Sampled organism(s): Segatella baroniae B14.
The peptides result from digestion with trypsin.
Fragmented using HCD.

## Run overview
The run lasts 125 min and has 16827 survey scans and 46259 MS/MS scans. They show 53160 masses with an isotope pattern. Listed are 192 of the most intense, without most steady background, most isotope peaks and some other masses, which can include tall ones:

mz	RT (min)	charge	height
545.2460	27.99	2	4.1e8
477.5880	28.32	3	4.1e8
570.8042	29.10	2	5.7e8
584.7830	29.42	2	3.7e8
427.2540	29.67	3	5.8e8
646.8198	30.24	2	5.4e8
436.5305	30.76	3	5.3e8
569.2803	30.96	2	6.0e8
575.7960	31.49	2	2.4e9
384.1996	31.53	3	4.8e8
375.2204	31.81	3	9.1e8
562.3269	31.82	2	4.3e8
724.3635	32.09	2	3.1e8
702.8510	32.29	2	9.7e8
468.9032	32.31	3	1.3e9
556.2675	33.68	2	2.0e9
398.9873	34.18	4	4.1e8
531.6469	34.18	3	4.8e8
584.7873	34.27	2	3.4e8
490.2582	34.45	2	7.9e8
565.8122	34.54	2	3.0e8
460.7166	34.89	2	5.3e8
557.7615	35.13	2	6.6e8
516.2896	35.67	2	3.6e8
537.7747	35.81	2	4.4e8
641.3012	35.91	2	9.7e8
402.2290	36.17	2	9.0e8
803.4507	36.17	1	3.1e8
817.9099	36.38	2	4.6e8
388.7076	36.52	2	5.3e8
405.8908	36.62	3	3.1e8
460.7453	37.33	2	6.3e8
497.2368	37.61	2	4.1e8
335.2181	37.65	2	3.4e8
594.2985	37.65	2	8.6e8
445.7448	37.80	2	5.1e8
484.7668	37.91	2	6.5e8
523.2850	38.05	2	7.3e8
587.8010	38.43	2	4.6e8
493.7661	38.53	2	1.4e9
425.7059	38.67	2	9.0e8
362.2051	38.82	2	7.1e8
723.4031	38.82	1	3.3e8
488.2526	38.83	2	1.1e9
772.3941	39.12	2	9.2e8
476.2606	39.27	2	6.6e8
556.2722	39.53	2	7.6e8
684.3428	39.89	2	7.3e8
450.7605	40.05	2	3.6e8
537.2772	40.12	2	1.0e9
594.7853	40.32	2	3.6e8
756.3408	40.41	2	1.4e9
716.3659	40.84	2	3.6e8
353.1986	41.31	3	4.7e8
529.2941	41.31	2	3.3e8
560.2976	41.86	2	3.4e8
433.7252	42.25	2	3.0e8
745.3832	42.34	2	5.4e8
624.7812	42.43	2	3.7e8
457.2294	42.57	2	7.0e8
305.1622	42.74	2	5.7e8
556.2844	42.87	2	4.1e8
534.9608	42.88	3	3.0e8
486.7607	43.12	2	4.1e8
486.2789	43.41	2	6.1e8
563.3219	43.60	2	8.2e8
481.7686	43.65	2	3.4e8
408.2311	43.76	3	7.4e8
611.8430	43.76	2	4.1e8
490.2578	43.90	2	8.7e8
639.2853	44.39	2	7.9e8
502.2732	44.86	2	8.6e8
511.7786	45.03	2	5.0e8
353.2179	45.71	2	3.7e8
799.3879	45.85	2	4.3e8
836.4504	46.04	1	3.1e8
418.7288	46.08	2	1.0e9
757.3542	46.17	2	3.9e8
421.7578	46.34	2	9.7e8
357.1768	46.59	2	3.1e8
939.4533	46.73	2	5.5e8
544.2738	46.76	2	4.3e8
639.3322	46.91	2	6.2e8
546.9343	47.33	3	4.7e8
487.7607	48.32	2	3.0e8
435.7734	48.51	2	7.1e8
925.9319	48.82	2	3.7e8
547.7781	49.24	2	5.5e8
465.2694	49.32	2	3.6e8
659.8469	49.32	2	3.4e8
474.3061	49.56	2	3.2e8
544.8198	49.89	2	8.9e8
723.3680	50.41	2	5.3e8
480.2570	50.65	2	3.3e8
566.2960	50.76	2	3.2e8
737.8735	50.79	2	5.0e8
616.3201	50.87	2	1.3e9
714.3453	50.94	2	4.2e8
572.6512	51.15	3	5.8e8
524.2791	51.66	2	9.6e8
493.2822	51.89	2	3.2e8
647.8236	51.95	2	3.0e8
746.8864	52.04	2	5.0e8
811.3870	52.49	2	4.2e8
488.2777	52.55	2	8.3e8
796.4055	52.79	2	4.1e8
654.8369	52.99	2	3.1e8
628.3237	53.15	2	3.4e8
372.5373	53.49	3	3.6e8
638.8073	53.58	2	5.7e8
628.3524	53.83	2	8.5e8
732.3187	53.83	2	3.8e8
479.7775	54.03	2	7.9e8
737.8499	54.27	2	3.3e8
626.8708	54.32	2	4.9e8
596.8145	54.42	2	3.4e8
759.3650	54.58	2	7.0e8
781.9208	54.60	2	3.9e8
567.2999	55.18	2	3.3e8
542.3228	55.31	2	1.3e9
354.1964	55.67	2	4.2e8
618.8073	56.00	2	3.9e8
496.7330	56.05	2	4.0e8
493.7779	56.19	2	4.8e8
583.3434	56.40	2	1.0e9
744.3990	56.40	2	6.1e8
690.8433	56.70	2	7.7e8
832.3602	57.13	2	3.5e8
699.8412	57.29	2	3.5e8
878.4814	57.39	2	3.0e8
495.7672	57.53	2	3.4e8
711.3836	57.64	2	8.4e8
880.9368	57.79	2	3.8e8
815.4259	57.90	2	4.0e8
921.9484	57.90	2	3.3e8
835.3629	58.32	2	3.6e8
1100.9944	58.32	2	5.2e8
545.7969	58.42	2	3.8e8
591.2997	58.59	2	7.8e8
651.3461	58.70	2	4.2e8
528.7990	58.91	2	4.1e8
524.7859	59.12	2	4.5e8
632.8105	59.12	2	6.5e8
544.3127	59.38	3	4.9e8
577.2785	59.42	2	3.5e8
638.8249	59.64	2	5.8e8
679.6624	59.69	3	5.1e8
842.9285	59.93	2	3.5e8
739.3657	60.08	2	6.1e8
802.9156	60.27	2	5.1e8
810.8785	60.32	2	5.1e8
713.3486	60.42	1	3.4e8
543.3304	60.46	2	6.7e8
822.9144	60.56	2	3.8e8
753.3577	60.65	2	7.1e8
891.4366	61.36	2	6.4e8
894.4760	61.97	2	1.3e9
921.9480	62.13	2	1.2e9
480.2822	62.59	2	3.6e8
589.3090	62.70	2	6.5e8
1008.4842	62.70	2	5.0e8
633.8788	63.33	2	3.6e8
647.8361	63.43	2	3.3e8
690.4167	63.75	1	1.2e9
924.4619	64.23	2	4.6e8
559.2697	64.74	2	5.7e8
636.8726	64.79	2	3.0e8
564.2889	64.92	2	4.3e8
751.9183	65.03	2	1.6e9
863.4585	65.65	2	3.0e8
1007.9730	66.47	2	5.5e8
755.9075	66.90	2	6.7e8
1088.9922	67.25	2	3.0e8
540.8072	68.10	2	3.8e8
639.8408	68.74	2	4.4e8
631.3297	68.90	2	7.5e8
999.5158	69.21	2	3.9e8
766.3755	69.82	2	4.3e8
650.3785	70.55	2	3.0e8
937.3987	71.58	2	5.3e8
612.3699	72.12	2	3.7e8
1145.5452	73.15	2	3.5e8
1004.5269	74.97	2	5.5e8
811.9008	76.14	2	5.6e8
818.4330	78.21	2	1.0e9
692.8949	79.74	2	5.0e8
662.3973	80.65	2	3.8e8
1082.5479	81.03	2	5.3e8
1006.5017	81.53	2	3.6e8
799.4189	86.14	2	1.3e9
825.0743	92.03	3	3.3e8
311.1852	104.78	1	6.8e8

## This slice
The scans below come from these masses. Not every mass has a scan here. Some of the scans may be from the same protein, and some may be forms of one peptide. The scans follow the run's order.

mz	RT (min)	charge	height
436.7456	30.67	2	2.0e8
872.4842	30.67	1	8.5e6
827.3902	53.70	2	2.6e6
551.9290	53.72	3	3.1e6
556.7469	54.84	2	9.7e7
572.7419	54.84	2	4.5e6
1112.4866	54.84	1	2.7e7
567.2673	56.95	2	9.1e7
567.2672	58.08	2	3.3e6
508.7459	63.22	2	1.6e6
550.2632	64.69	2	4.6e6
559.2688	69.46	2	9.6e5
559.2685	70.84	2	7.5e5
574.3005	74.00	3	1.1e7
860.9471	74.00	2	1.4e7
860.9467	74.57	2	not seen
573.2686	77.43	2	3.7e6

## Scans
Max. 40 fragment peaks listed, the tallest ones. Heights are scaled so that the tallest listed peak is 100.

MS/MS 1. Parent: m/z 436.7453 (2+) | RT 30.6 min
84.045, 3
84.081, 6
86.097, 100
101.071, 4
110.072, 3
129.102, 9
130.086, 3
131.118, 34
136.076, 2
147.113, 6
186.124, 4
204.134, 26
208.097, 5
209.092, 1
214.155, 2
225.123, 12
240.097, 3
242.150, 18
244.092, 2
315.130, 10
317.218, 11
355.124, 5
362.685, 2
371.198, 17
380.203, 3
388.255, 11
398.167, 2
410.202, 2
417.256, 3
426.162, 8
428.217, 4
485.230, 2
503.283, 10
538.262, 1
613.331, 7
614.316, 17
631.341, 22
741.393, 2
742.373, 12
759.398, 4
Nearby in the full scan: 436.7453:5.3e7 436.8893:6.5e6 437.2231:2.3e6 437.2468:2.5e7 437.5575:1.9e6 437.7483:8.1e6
Proposed peptides:
1. LQQDALGK 0.99
Source protein: Putative lipoprotein (PBR_1964, D8DWD4, Segatella baroniae)
Peak labels: imm Q-NH3 = 84.045; imm K-NH3 = 84.081; imm L/I = 86.097; imm Q = 101.071; y1-H2O+ = 129.102; y1-NH3+ = 130.086; y1+ = 147.113; y2-H2O+ = 186.124; y2+ = 204.134; a2+ = 214.155; b2-NH3+ = 225.123; b2+ = 242.150; internal QD = 244.092; internal QDA = 315.130; y3+ = 317.218; y7-H2O++ = 371.198; y7++ = 380.203; y4+ = 388.255; internal QDAL = 428.217; b4+ = 485.230; y5+ = 503.283; b5-H2O+ = 538.262; y6-H2O+ = 613.331; y6-NH3+ = 614.316; y6+ = 631.341; y7-H2O+ = 741.393; y7-NH3+ = 742.373; y7+ = 759.398

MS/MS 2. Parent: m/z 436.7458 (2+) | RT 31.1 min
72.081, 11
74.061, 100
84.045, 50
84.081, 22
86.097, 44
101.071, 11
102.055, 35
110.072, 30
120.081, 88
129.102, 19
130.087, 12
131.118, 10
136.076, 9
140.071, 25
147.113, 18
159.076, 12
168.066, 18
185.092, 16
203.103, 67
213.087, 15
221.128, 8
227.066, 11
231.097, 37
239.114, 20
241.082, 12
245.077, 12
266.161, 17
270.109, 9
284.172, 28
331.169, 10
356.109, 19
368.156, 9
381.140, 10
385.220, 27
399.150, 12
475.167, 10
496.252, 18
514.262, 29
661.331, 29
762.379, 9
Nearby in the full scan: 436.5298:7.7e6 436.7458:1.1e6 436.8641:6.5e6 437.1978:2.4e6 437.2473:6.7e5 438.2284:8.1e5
Proposed peptides:
1. LQQDALGK 0.60
2. none of these 0.40
Source protein: Putative lipoprotein (PBR_1964, D8DWD4, Segatella baroniae), if the peptide is right
Peak labels: imm Q-NH3 = 84.045; imm K-NH3 = 84.081; imm L/I = 86.097; imm Q = 101.071; y1-H2O+ = 129.102; y1-NH3+ = 130.087; y1+ = 147.113
Probable second peptide in the scan: TEEDATFETHK (3+, m/z 436.53): b2+ = 231.097; y2+ = 284.172; y3+ = 385.220; b4+ = 475.167; y4+ = 514.262; y5+ = 661.331; y6+ = 762.379

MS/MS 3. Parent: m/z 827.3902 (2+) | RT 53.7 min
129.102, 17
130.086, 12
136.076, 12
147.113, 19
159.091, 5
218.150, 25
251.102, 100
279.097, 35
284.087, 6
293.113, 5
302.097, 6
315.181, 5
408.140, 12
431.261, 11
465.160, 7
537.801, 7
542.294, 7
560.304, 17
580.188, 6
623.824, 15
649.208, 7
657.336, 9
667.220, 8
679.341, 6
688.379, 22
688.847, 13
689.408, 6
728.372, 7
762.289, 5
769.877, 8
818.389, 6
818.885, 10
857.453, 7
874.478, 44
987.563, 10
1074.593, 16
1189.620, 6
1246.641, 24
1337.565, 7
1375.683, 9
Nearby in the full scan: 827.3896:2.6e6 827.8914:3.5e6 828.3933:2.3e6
Proposed peptides:
1. DYEGDSIWKENVAK 0.99
Source protein: Putative lipoprotein (PBR_1964, D8DWD4, Segatella baroniae)
Peak labels: y1-H2O+ = 129.102; y1-NH3+ = 130.086; imm Y = 136.076; y1+ = 147.113; imm W = 159.091; y2+ = 218.150; a2+ = 251.102; b2+ = 279.097; internal EGD-H2O = 284.087; internal YE = 293.113; internal EGD = 302.097; internal WK = 315.181; b3+ = 408.140; y4+ = 431.261; b4+ = 465.160; y9++ = 537.801; y5-H2O+ = 542.294; y5+ = 560.304; b5+ = 580.188; y11++ = 623.824; b6-H2O+ = 649.208; b6+ = 667.220; y12-H2O++ = 679.341; b7-H2O+ = 762.289; y13++ = 769.877; precursor-H2O++ = 818.389; precursor-NH3++ = 818.885; y7-NH3+ = 857.453; y7+ = 874.478; y8+ = 987.563; y9+ = 1074.593; y10+ = 1189.620; y11+ = 1246.641; b11+ = 1337.565; y12+ = 1375.683

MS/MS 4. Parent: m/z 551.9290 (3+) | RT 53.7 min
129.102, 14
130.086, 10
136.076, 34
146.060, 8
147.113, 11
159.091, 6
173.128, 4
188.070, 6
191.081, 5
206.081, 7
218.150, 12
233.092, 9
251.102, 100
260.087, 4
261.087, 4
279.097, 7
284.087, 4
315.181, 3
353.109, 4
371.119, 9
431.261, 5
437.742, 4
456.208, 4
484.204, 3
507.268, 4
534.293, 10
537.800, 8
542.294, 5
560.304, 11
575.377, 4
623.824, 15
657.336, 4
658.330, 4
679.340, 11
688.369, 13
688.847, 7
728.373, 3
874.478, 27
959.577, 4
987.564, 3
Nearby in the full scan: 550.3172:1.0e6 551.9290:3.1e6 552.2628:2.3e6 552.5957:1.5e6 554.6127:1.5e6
Same neutral mass as scan 3, at another charge and at about the same time. The peaks in common include that scan's y1+, y2+, y4+, y5+, y7+, y8+, y9++ and y11++.
Proposed peptides:
1. DYEGDSIWKENVAK 0.99
Source protein: Putative lipoprotein (PBR_1964, D8DWD4, Segatella baroniae)
Peak labels: y1-H2O+ = 129.102; y1-NH3+ = 130.086; imm Y = 136.076; y1+ = 147.113; imm W = 159.091; y2+ = 218.150; a2+ = 251.102; internal GDS = 260.087; b2-H2O+ = 261.087; b2+ = 279.097; internal WK = 315.181; y4+ = 431.261; y7++ = 437.742; y9++ = 537.800; y5-H2O+ = 542.294; y5+ = 560.304; y11++ = 623.824; y12-H2O++ = 679.340; y7+ = 874.478; y8+ = 987.564

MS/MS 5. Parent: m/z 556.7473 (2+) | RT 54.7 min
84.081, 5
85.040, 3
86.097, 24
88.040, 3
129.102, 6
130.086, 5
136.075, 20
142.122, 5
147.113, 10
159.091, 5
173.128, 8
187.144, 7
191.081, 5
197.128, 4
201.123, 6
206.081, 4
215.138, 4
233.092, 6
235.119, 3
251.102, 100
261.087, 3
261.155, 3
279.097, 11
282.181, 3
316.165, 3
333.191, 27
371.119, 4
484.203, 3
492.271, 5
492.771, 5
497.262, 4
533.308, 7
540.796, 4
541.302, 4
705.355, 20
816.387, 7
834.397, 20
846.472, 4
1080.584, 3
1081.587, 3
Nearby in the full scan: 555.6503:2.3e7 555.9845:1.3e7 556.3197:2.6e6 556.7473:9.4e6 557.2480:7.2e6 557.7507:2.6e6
Compared with scan 4, the neutral mass is about 541.29 Da lighter. The peaks in common include scan 4's b2+ and y1+. Moved by the same mass: that scan's y7+ to 333.191 (y2+ here).
Proposed peptides:
1. DYEGDSIWK 0.99
Source protein: Putative lipoprotein (PBR_1964, D8DWD4, Segatella baroniae)
Peak labels: imm K-NH3 = 84.081; imm L/I = 86.097; a1+ = 88.040; y1-H2O+ = 129.102; y1-NH3+ = 130.086; imm Y = 136.075; y1+ = 147.113; imm W = 159.091; internal SI-CO = 173.128; internal SI = 201.123; a2+ = 251.102; b2-H2O+ = 261.087; b2+ = 279.097; y2-NH3+ = 316.165; y2+ = 333.191; y4+ = 533.308; y6+ = 705.355; y7-H2O+ = 816.387; y7+ = 834.397

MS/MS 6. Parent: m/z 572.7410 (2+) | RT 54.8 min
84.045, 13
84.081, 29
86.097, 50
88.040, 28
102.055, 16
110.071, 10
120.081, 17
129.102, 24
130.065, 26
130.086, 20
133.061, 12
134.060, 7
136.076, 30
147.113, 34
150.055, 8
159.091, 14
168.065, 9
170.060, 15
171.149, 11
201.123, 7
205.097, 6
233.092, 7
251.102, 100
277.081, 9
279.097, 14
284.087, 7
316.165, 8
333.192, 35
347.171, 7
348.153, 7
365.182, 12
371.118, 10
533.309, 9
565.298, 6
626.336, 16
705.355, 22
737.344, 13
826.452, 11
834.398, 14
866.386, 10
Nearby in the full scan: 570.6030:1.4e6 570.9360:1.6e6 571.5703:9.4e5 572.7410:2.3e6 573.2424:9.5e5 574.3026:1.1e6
Against scan 5, this peptide measures about 31.99 Da heavier. Shared peaks include that scan's b2+ and y1+. Shifted by that mass: scan 5's y2+ to 365.182, y4+ to 565.298, y6+ to 737.344, y7+ to 866.386.
Proposed peptides:
1. DYEGDSIW(+31.99)K 0.85
2. none of these 0.15
Source protein: Putative lipoprotein (PBR_1964, D8DWD4, Segatella baroniae)
Peak labels: imm E-H2O = 84.045; imm K-NH3 = 84.081; imm L/I = 86.097; a1+ = 88.040; imm E = 102.055; y1-H2O+ = 129.102; y1-NH3+ = 130.086; imm Y = 136.076; y1+ = 147.113; imm W = 159.091; internal SI = 201.123; a2+ = 251.102; b2+ = 279.097; y2-H2O+ = 347.171; y2-NH3+ = 348.153; y2+ = 365.182; y4+ = 565.298; y6+ = 737.344; y7+ = 866.386

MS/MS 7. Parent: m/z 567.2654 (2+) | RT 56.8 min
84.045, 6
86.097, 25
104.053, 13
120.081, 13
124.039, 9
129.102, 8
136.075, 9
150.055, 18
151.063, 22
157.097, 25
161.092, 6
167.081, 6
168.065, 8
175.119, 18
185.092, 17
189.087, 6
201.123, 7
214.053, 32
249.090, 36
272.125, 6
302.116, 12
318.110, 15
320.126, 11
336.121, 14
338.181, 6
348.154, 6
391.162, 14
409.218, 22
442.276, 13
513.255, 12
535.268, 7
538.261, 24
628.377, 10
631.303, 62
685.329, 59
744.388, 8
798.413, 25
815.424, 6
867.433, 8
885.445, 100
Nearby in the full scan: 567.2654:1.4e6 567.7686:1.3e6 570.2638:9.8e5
Proposed peptides:
1. TM(+15.99)SLFEAYR 0.99
Source protein: Putative lipoprotein (PBR_1964, D8DWD4, Segatella baroniae)
Peak labels: imm E-H2O = 84.045; imm L/I = 86.097; imm M = 104.053; imm F = 120.081; imm Y = 136.075; y1+ = 175.119; b2-CH4SO+ = 185.092; internal SL = 201.123; b2+ = 249.090; b3-CH4SO+ = 272.125; b3-H2O+ = 318.110; b3+ = 336.121; y2+ = 338.181; internal FEA = 348.154; y3+ = 409.218; precursor-CH4SO++ = 535.268; y4+ = 538.261; y5+ = 685.329; y6+ = 798.413; y7-H2O+ = 867.433; y7+ = 885.445

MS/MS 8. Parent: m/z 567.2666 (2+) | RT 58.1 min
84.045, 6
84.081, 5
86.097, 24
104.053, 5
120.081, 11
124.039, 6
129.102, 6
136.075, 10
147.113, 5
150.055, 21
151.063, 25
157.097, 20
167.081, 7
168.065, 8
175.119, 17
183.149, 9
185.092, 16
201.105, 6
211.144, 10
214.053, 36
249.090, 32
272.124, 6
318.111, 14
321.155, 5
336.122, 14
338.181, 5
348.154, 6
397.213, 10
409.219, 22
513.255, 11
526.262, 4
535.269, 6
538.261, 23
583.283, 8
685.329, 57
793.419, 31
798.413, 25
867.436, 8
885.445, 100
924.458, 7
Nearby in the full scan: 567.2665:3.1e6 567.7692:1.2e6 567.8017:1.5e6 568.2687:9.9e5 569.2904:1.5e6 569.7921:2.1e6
Same precursor as scan 7. Shared peaks include scan 7's b3+, y1+, y2+, y3+, y4+, y5+, y6+ and y7+.
Proposed peptides:
1. TM(+15.99)SLFEAYR 0.99
Source protein: Putative lipoprotein (PBR_1964, D8DWD4, Segatella baroniae)
Peak labels: imm E-H2O = 84.045; imm L/I = 86.097; imm M = 104.053; imm F = 120.081; imm Y = 136.075; y1+ = 175.119; b2-CH4SO+ = 185.092; b2+ = 249.090; b3-CH4SO+ = 272.124; b3-H2O+ = 318.111; y2-NH3+ = 321.155; b3+ = 336.122; y2+ = 338.181; internal FEA = 348.154; y3+ = 409.219; precursor-CH4SO++ = 535.269; y4+ = 538.261; y5+ = 685.329; y6+ = 798.413; y7-H2O+ = 867.436; y7+ = 885.445

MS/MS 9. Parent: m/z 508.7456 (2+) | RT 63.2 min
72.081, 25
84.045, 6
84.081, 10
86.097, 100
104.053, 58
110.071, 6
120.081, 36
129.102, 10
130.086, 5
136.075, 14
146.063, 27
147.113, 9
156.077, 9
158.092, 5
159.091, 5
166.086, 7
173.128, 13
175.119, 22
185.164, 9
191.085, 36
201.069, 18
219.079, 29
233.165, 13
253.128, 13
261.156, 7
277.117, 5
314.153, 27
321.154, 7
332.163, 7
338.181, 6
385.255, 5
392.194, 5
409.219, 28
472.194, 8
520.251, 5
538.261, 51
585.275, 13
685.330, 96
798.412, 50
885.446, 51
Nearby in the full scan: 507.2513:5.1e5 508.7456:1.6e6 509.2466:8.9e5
Relative to scan 7, this peptide measures about 117.04 Da lighter. Shared peaks include scan 7's y1+, y2+, y3+, y4+, y5+, y6+ and y7+. Shifted by that mass: that scan's b3+ to 219.079 (b2+ here).
Proposed peptides:
1. MSLFEAYR 0.99
Source protein: Putative lipoprotein (PBR_1964, D8DWD4, Segatella baroniae)
Peak labels: imm E-H2O = 84.045; imm L/I = 86.097; imm M = 104.053; imm F = 120.081; imm Y = 136.075; y1-NH3+ = 158.092; y1+ = 175.119; a2+ = 191.085; b2-H2O+ = 201.069; b2+ = 219.079; internal FE = 277.117; b3-H2O+ = 314.153; y2-NH3+ = 321.154; b3+ = 332.163; y2+ = 338.181; y3-NH3+ = 392.194; y3+ = 409.219; y4-H2O+ = 520.251; y4+ = 538.261; y5+ = 685.330; y6+ = 798.412; y7+ = 885.446

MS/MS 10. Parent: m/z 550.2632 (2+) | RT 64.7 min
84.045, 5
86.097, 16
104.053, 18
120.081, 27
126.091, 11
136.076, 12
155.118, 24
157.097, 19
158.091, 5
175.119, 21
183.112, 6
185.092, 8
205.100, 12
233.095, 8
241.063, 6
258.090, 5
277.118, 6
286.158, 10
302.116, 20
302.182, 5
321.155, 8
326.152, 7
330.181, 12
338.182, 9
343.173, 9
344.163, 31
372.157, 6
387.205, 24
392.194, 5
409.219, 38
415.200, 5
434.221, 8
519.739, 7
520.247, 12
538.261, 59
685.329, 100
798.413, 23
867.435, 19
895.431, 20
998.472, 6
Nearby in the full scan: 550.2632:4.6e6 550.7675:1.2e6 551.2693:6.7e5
Relative to scan 7, the neutral mass is about 34.00 Da lighter. Recurring here: that scan's y1+, y2+, y3+, y4+, y5+ and y6+. Moved by the same mass: that scan's b3+ to 302.116.
Proposed peptides:
1. TMS(-18.01)LFEAYR 0.90
Source protein: Putative lipoprotein (PBR_1964, D8DWD4, Segatella baroniae)
Peak labels: imm E-H2O = 84.045; imm L/I = 86.097; imm M = 104.053; imm F = 120.081; imm Y = 136.076; internal S(-18.01)L-CO = 155.118; y1-NH3+ = 158.091; y1+ = 175.119; internal S(-18.01)L = 183.112; a2+ = 205.100; b2+ = 233.095; internal FE = 277.118; b3+ = 302.116; y2-NH3+ = 321.155; internal S(-18.01)LF = 330.181; y2+ = 338.182; a4+ = 387.205; y3-NH3+ = 392.194; y3+ = 409.219; b4+ = 415.200; y7++ = 434.221; y4-H2O+ = 520.247; y4+ = 538.261; y5+ = 685.329; y6+ = 798.413; y7+ = 867.435; y8+ = 998.472

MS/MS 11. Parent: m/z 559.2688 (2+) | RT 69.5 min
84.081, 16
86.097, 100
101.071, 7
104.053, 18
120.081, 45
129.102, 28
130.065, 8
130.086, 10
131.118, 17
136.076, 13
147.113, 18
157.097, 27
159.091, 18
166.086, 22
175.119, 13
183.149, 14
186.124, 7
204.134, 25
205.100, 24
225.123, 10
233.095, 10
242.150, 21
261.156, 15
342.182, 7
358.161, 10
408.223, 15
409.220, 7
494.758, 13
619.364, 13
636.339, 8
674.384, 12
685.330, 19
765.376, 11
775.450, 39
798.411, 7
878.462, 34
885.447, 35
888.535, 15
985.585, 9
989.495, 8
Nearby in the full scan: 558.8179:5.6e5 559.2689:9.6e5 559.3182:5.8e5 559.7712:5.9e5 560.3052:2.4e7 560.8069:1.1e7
Against scan 7, the neutral mass is about 15.99 Da lighter. Recurring here: that scan's y1+, y3+, y5+, y6+ and y7+. Shifted by that mass: scan 7's b2+ to 233.095.
Proposed peptides:
1. TMSLFEAYR 0.99
Source protein: Putative lipoprotein (PBR_1964, D8DWD4, Segatella baroniae)
Peak labels: imm L/I = 86.097; imm M = 104.053; imm F = 120.081; imm Y = 136.076; y1+ = 175.119; a2+ = 205.100; b2+ = 233.095; y3+ = 409.220; y5+ = 685.330; y6+ = 798.411; y7+ = 885.447

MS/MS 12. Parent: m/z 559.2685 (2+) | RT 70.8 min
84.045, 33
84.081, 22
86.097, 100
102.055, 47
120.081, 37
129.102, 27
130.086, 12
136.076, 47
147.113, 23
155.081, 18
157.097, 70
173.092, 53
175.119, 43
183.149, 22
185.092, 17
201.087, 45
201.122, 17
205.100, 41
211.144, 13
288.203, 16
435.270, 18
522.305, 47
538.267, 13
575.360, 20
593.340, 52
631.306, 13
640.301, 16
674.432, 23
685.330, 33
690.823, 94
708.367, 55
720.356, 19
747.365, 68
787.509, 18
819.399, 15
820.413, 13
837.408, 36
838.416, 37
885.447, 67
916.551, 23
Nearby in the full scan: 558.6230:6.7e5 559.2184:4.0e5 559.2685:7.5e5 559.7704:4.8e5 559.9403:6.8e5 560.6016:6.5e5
Same precursor as scan 11. The peaks in common include that scan's y1+, y5+ and y7+.
Proposed peptides:
1. TMSLFEAYR 0.99
Source protein: Putative lipoprotein (PBR_1964, D8DWD4, Segatella baroniae)
Peak labels: imm E-H2O = 84.045; imm L/I = 86.097; imm E = 102.055; imm F = 120.081; imm Y = 136.076; y1+ = 175.119; a2+ = 205.100; y4+ = 538.267; y5+ = 685.330; y7+ = 885.447

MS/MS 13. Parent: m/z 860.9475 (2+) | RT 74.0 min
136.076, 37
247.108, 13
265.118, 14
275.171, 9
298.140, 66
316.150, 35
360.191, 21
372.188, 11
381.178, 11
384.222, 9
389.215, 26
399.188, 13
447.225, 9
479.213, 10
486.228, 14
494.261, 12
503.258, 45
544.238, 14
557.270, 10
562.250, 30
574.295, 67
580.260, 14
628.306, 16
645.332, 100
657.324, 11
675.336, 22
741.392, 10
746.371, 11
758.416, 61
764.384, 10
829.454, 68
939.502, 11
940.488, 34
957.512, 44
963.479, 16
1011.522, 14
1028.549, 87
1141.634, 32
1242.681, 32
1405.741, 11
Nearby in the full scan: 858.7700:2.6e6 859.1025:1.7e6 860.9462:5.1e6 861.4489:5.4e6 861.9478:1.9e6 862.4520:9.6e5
Proposed peptides:
1. DSIYTLAQAIAANNQK 0.99
Source protein: Putative lipoprotein (PBR_1964, D8DWD4, Segatella baroniae)
Peak labels: imm Y = 136.076; internal YT-H2O = 247.108; internal YT = 265.118; y2+ = 275.171; b3-H2O+ = 298.140; b3+ = 316.150; y3-NH3+ = 372.188; internal LAQA = 384.222; y3+ = 389.215; b4+ = 479.213; y4-NH3+ = 486.228; y4+ = 503.258; y5-NH3+ = 557.270; b5-H2O+ = 562.250; y5+ = 574.295; b5+ = 580.260; y6-NH3+ = 628.306; y6+ = 645.332; b6-H2O+ = 675.336; y7-NH3+ = 741.392; b7-H2O+ = 746.371; y7+ = 758.416; b7+ = 764.384; y8+ = 829.454; y9-NH3+ = 940.488; y9+ = 957.512; b9+ = 963.479; y10-NH3+ = 1011.522; y10+ = 1028.549; y11+ = 1141.634; y12+ = 1242.681; y13+ = 1405.741

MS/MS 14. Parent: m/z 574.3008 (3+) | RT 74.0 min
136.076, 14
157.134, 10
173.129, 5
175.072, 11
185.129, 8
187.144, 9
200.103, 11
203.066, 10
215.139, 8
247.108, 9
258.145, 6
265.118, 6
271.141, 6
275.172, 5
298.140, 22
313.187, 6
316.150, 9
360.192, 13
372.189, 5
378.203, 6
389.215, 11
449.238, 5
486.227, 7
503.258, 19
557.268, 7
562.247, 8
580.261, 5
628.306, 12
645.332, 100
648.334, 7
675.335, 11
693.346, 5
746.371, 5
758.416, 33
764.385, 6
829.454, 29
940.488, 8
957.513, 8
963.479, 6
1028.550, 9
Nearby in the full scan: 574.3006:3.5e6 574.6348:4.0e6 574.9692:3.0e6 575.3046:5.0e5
Same neutral mass as scan 13, at another charge and at about the same time. Recurring here: that scan's y2+, y3+, y4+, y6+, y7+, y8+, y9+ and y10+.
Proposed peptides:
1. DSIYTLAQAIAANNQK 0.99
Source protein: Putative lipoprotein (PBR_1964, D8DWD4, Segatella baroniae)
Peak labels: imm Y = 136.076; internal LA-CO = 157.134; a2+ = 175.072; internal LA = 185.129; internal TL-CO = 187.144; internal AQ = 200.103; b2+ = 203.066; internal TL = 215.139; internal YT-H2O = 247.108; y2-NH3+ = 258.145; internal YT = 265.118; internal AQA = 271.141; y2+ = 275.172; b3-H2O+ = 298.140; internal LAQ = 313.187; b3+ = 316.150; internal IYT-H2O = 360.192; y3-NH3+ = 372.189; internal IYT = 378.203; y3+ = 389.215; internal YTLA = 449.238; y4-NH3+ = 486.227; y4+ = 503.258; y5-NH3+ = 557.268; b5-H2O+ = 562.247; b5+ = 580.261; y6-NH3+ = 628.306; y6+ = 645.332; b6-H2O+ = 675.335; b6+ = 693.346; b7-H2O+ = 746.371; y7+ = 758.416; b7+ = 764.385; y8+ = 829.454; y9-NH3+ = 940.488; y9+ = 957.513; b9+ = 963.479; y10+ = 1028.550

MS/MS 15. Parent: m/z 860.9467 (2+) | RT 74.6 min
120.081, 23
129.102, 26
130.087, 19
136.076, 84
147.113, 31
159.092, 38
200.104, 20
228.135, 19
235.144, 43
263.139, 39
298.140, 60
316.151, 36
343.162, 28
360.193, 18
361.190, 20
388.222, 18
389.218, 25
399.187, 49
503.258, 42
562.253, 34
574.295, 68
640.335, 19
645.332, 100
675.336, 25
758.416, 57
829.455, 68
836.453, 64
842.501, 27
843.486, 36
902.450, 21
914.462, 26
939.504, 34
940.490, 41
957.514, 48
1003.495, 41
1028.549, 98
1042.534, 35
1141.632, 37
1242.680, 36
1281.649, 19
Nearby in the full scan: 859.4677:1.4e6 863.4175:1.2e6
Same precursor as scan 13. Shared peaks include scan 13's y5+, y6+, y7+, y8+, y9+, y10+, y11+ and y12+.
Proposed peptides:
1. DSIYTLAQAIAANNQK 0.99
Source protein: Putative lipoprotein (PBR_1964, D8DWD4, Segatella baroniae)
Peak labels: y1-H2O+ = 129.102; y1-NH3+ = 130.087; imm Y = 136.076; y1+ = 147.113; internal AQ = 200.104; b3-H2O+ = 298.140; b3+ = 316.151; y3+ = 389.218; y4+ = 503.258; b5-H2O+ = 562.253; y5+ = 574.295; y6+ = 645.332; b6-H2O+ = 675.336; y7+ = 758.416; y8+ = 829.455; y9-NH3+ = 940.490; y9+ = 957.514; y10+ = 1028.549; y11+ = 1141.632; y12+ = 1242.680

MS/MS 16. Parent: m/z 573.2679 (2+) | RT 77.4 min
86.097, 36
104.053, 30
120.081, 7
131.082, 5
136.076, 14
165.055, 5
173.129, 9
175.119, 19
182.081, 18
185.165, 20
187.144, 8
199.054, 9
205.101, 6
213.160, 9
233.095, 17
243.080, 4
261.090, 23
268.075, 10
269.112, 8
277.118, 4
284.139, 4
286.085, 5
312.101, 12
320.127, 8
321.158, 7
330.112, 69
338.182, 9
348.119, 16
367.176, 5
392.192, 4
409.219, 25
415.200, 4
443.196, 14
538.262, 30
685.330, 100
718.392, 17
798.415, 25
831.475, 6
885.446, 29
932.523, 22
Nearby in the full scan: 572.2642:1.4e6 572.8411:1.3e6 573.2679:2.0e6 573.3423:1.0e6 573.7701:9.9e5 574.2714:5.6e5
Against scan 11, this peptide measures about 28.00 Da heavier. Shared peaks include that scan's y1+, y3+, y5+, y6+ and y7+. Shifted by that mass: that scan's b2+ to 261.090.
Proposed peptides:
1. (+27.99)-TMSLFEAYR 0.90
Source protein: Putative lipoprotein (PBR_1964, D8DWD4, Segatella baroniae)
Peak labels: imm L/I = 86.097; imm M = 104.053; imm F = 120.081; imm Y = 136.076; y1+ = 175.119; a2+ = 233.095; b2-H2O+ = 243.080; b2+ = 261.090; internal FE = 277.118; a3+ = 320.127; y2-NH3+ = 321.158; b3-H2O+ = 330.112; y2+ = 338.182; b3+ = 348.119; y3-NH3+ = 392.192; y3+ = 409.219; b4-H2O+ = 443.196; y4+ = 538.262; y5+ = 685.330; y6+ = 798.415; y7+ = 885.446

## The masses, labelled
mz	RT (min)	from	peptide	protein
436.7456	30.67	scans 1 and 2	LQQDALGK	Putative lipoprotein (D8DWD4)
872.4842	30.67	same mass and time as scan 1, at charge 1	LQQDALGK	Putative lipoprotein (D8DWD4)
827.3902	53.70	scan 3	DYEGDSIWKENVAK	Putative lipoprotein (D8DWD4)
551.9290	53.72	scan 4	DYEGDSIWKENVAK	Putative lipoprotein (D8DWD4)
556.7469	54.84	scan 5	DYEGDSIWK	Putative lipoprotein (D8DWD4)
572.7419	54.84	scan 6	DYEGDSIW(+31.99)K	Putative lipoprotein (D8DWD4)
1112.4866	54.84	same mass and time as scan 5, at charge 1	DYEGDSIWK	Putative lipoprotein (D8DWD4)
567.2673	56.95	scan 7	TM(+15.99)SLFEAYR	Putative lipoprotein (D8DWD4)
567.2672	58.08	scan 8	TM(+15.99)SLFEAYR	Putative lipoprotein (D8DWD4)
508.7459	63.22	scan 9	MSLFEAYR	Putative lipoprotein (D8DWD4)
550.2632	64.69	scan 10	TMS(-18.01)LFEAYR	Putative lipoprotein (D8DWD4)
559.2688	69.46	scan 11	TMSLFEAYR	Putative lipoprotein (D8DWD4)
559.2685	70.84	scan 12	TMSLFEAYR	Putative lipoprotein (D8DWD4)
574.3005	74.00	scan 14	DSIYTLAQAIAANNQK	Putative lipoprotein (D8DWD4)
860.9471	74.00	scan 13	DSIYTLAQAIAANNQK	Putative lipoprotein (D8DWD4)
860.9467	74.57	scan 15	DSIYTLAQAIAANNQK	Putative lipoprotein (D8DWD4)
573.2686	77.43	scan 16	(+27.99)-TMSLFEAYR	Putative lipoprotein (D8DWD4)

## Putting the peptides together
- Scans 1, 3, 4, 5, 6, 7, 8, 9, 10, 11, 12, 13, 14, 15 and 16: 6 peptides of Putative lipoprotein (PBR_1964, D8DWD4, Segatella baroniae). These scans cover residues 27-57 and 64-79 of its 637 residues. Scan 2 may belong here too.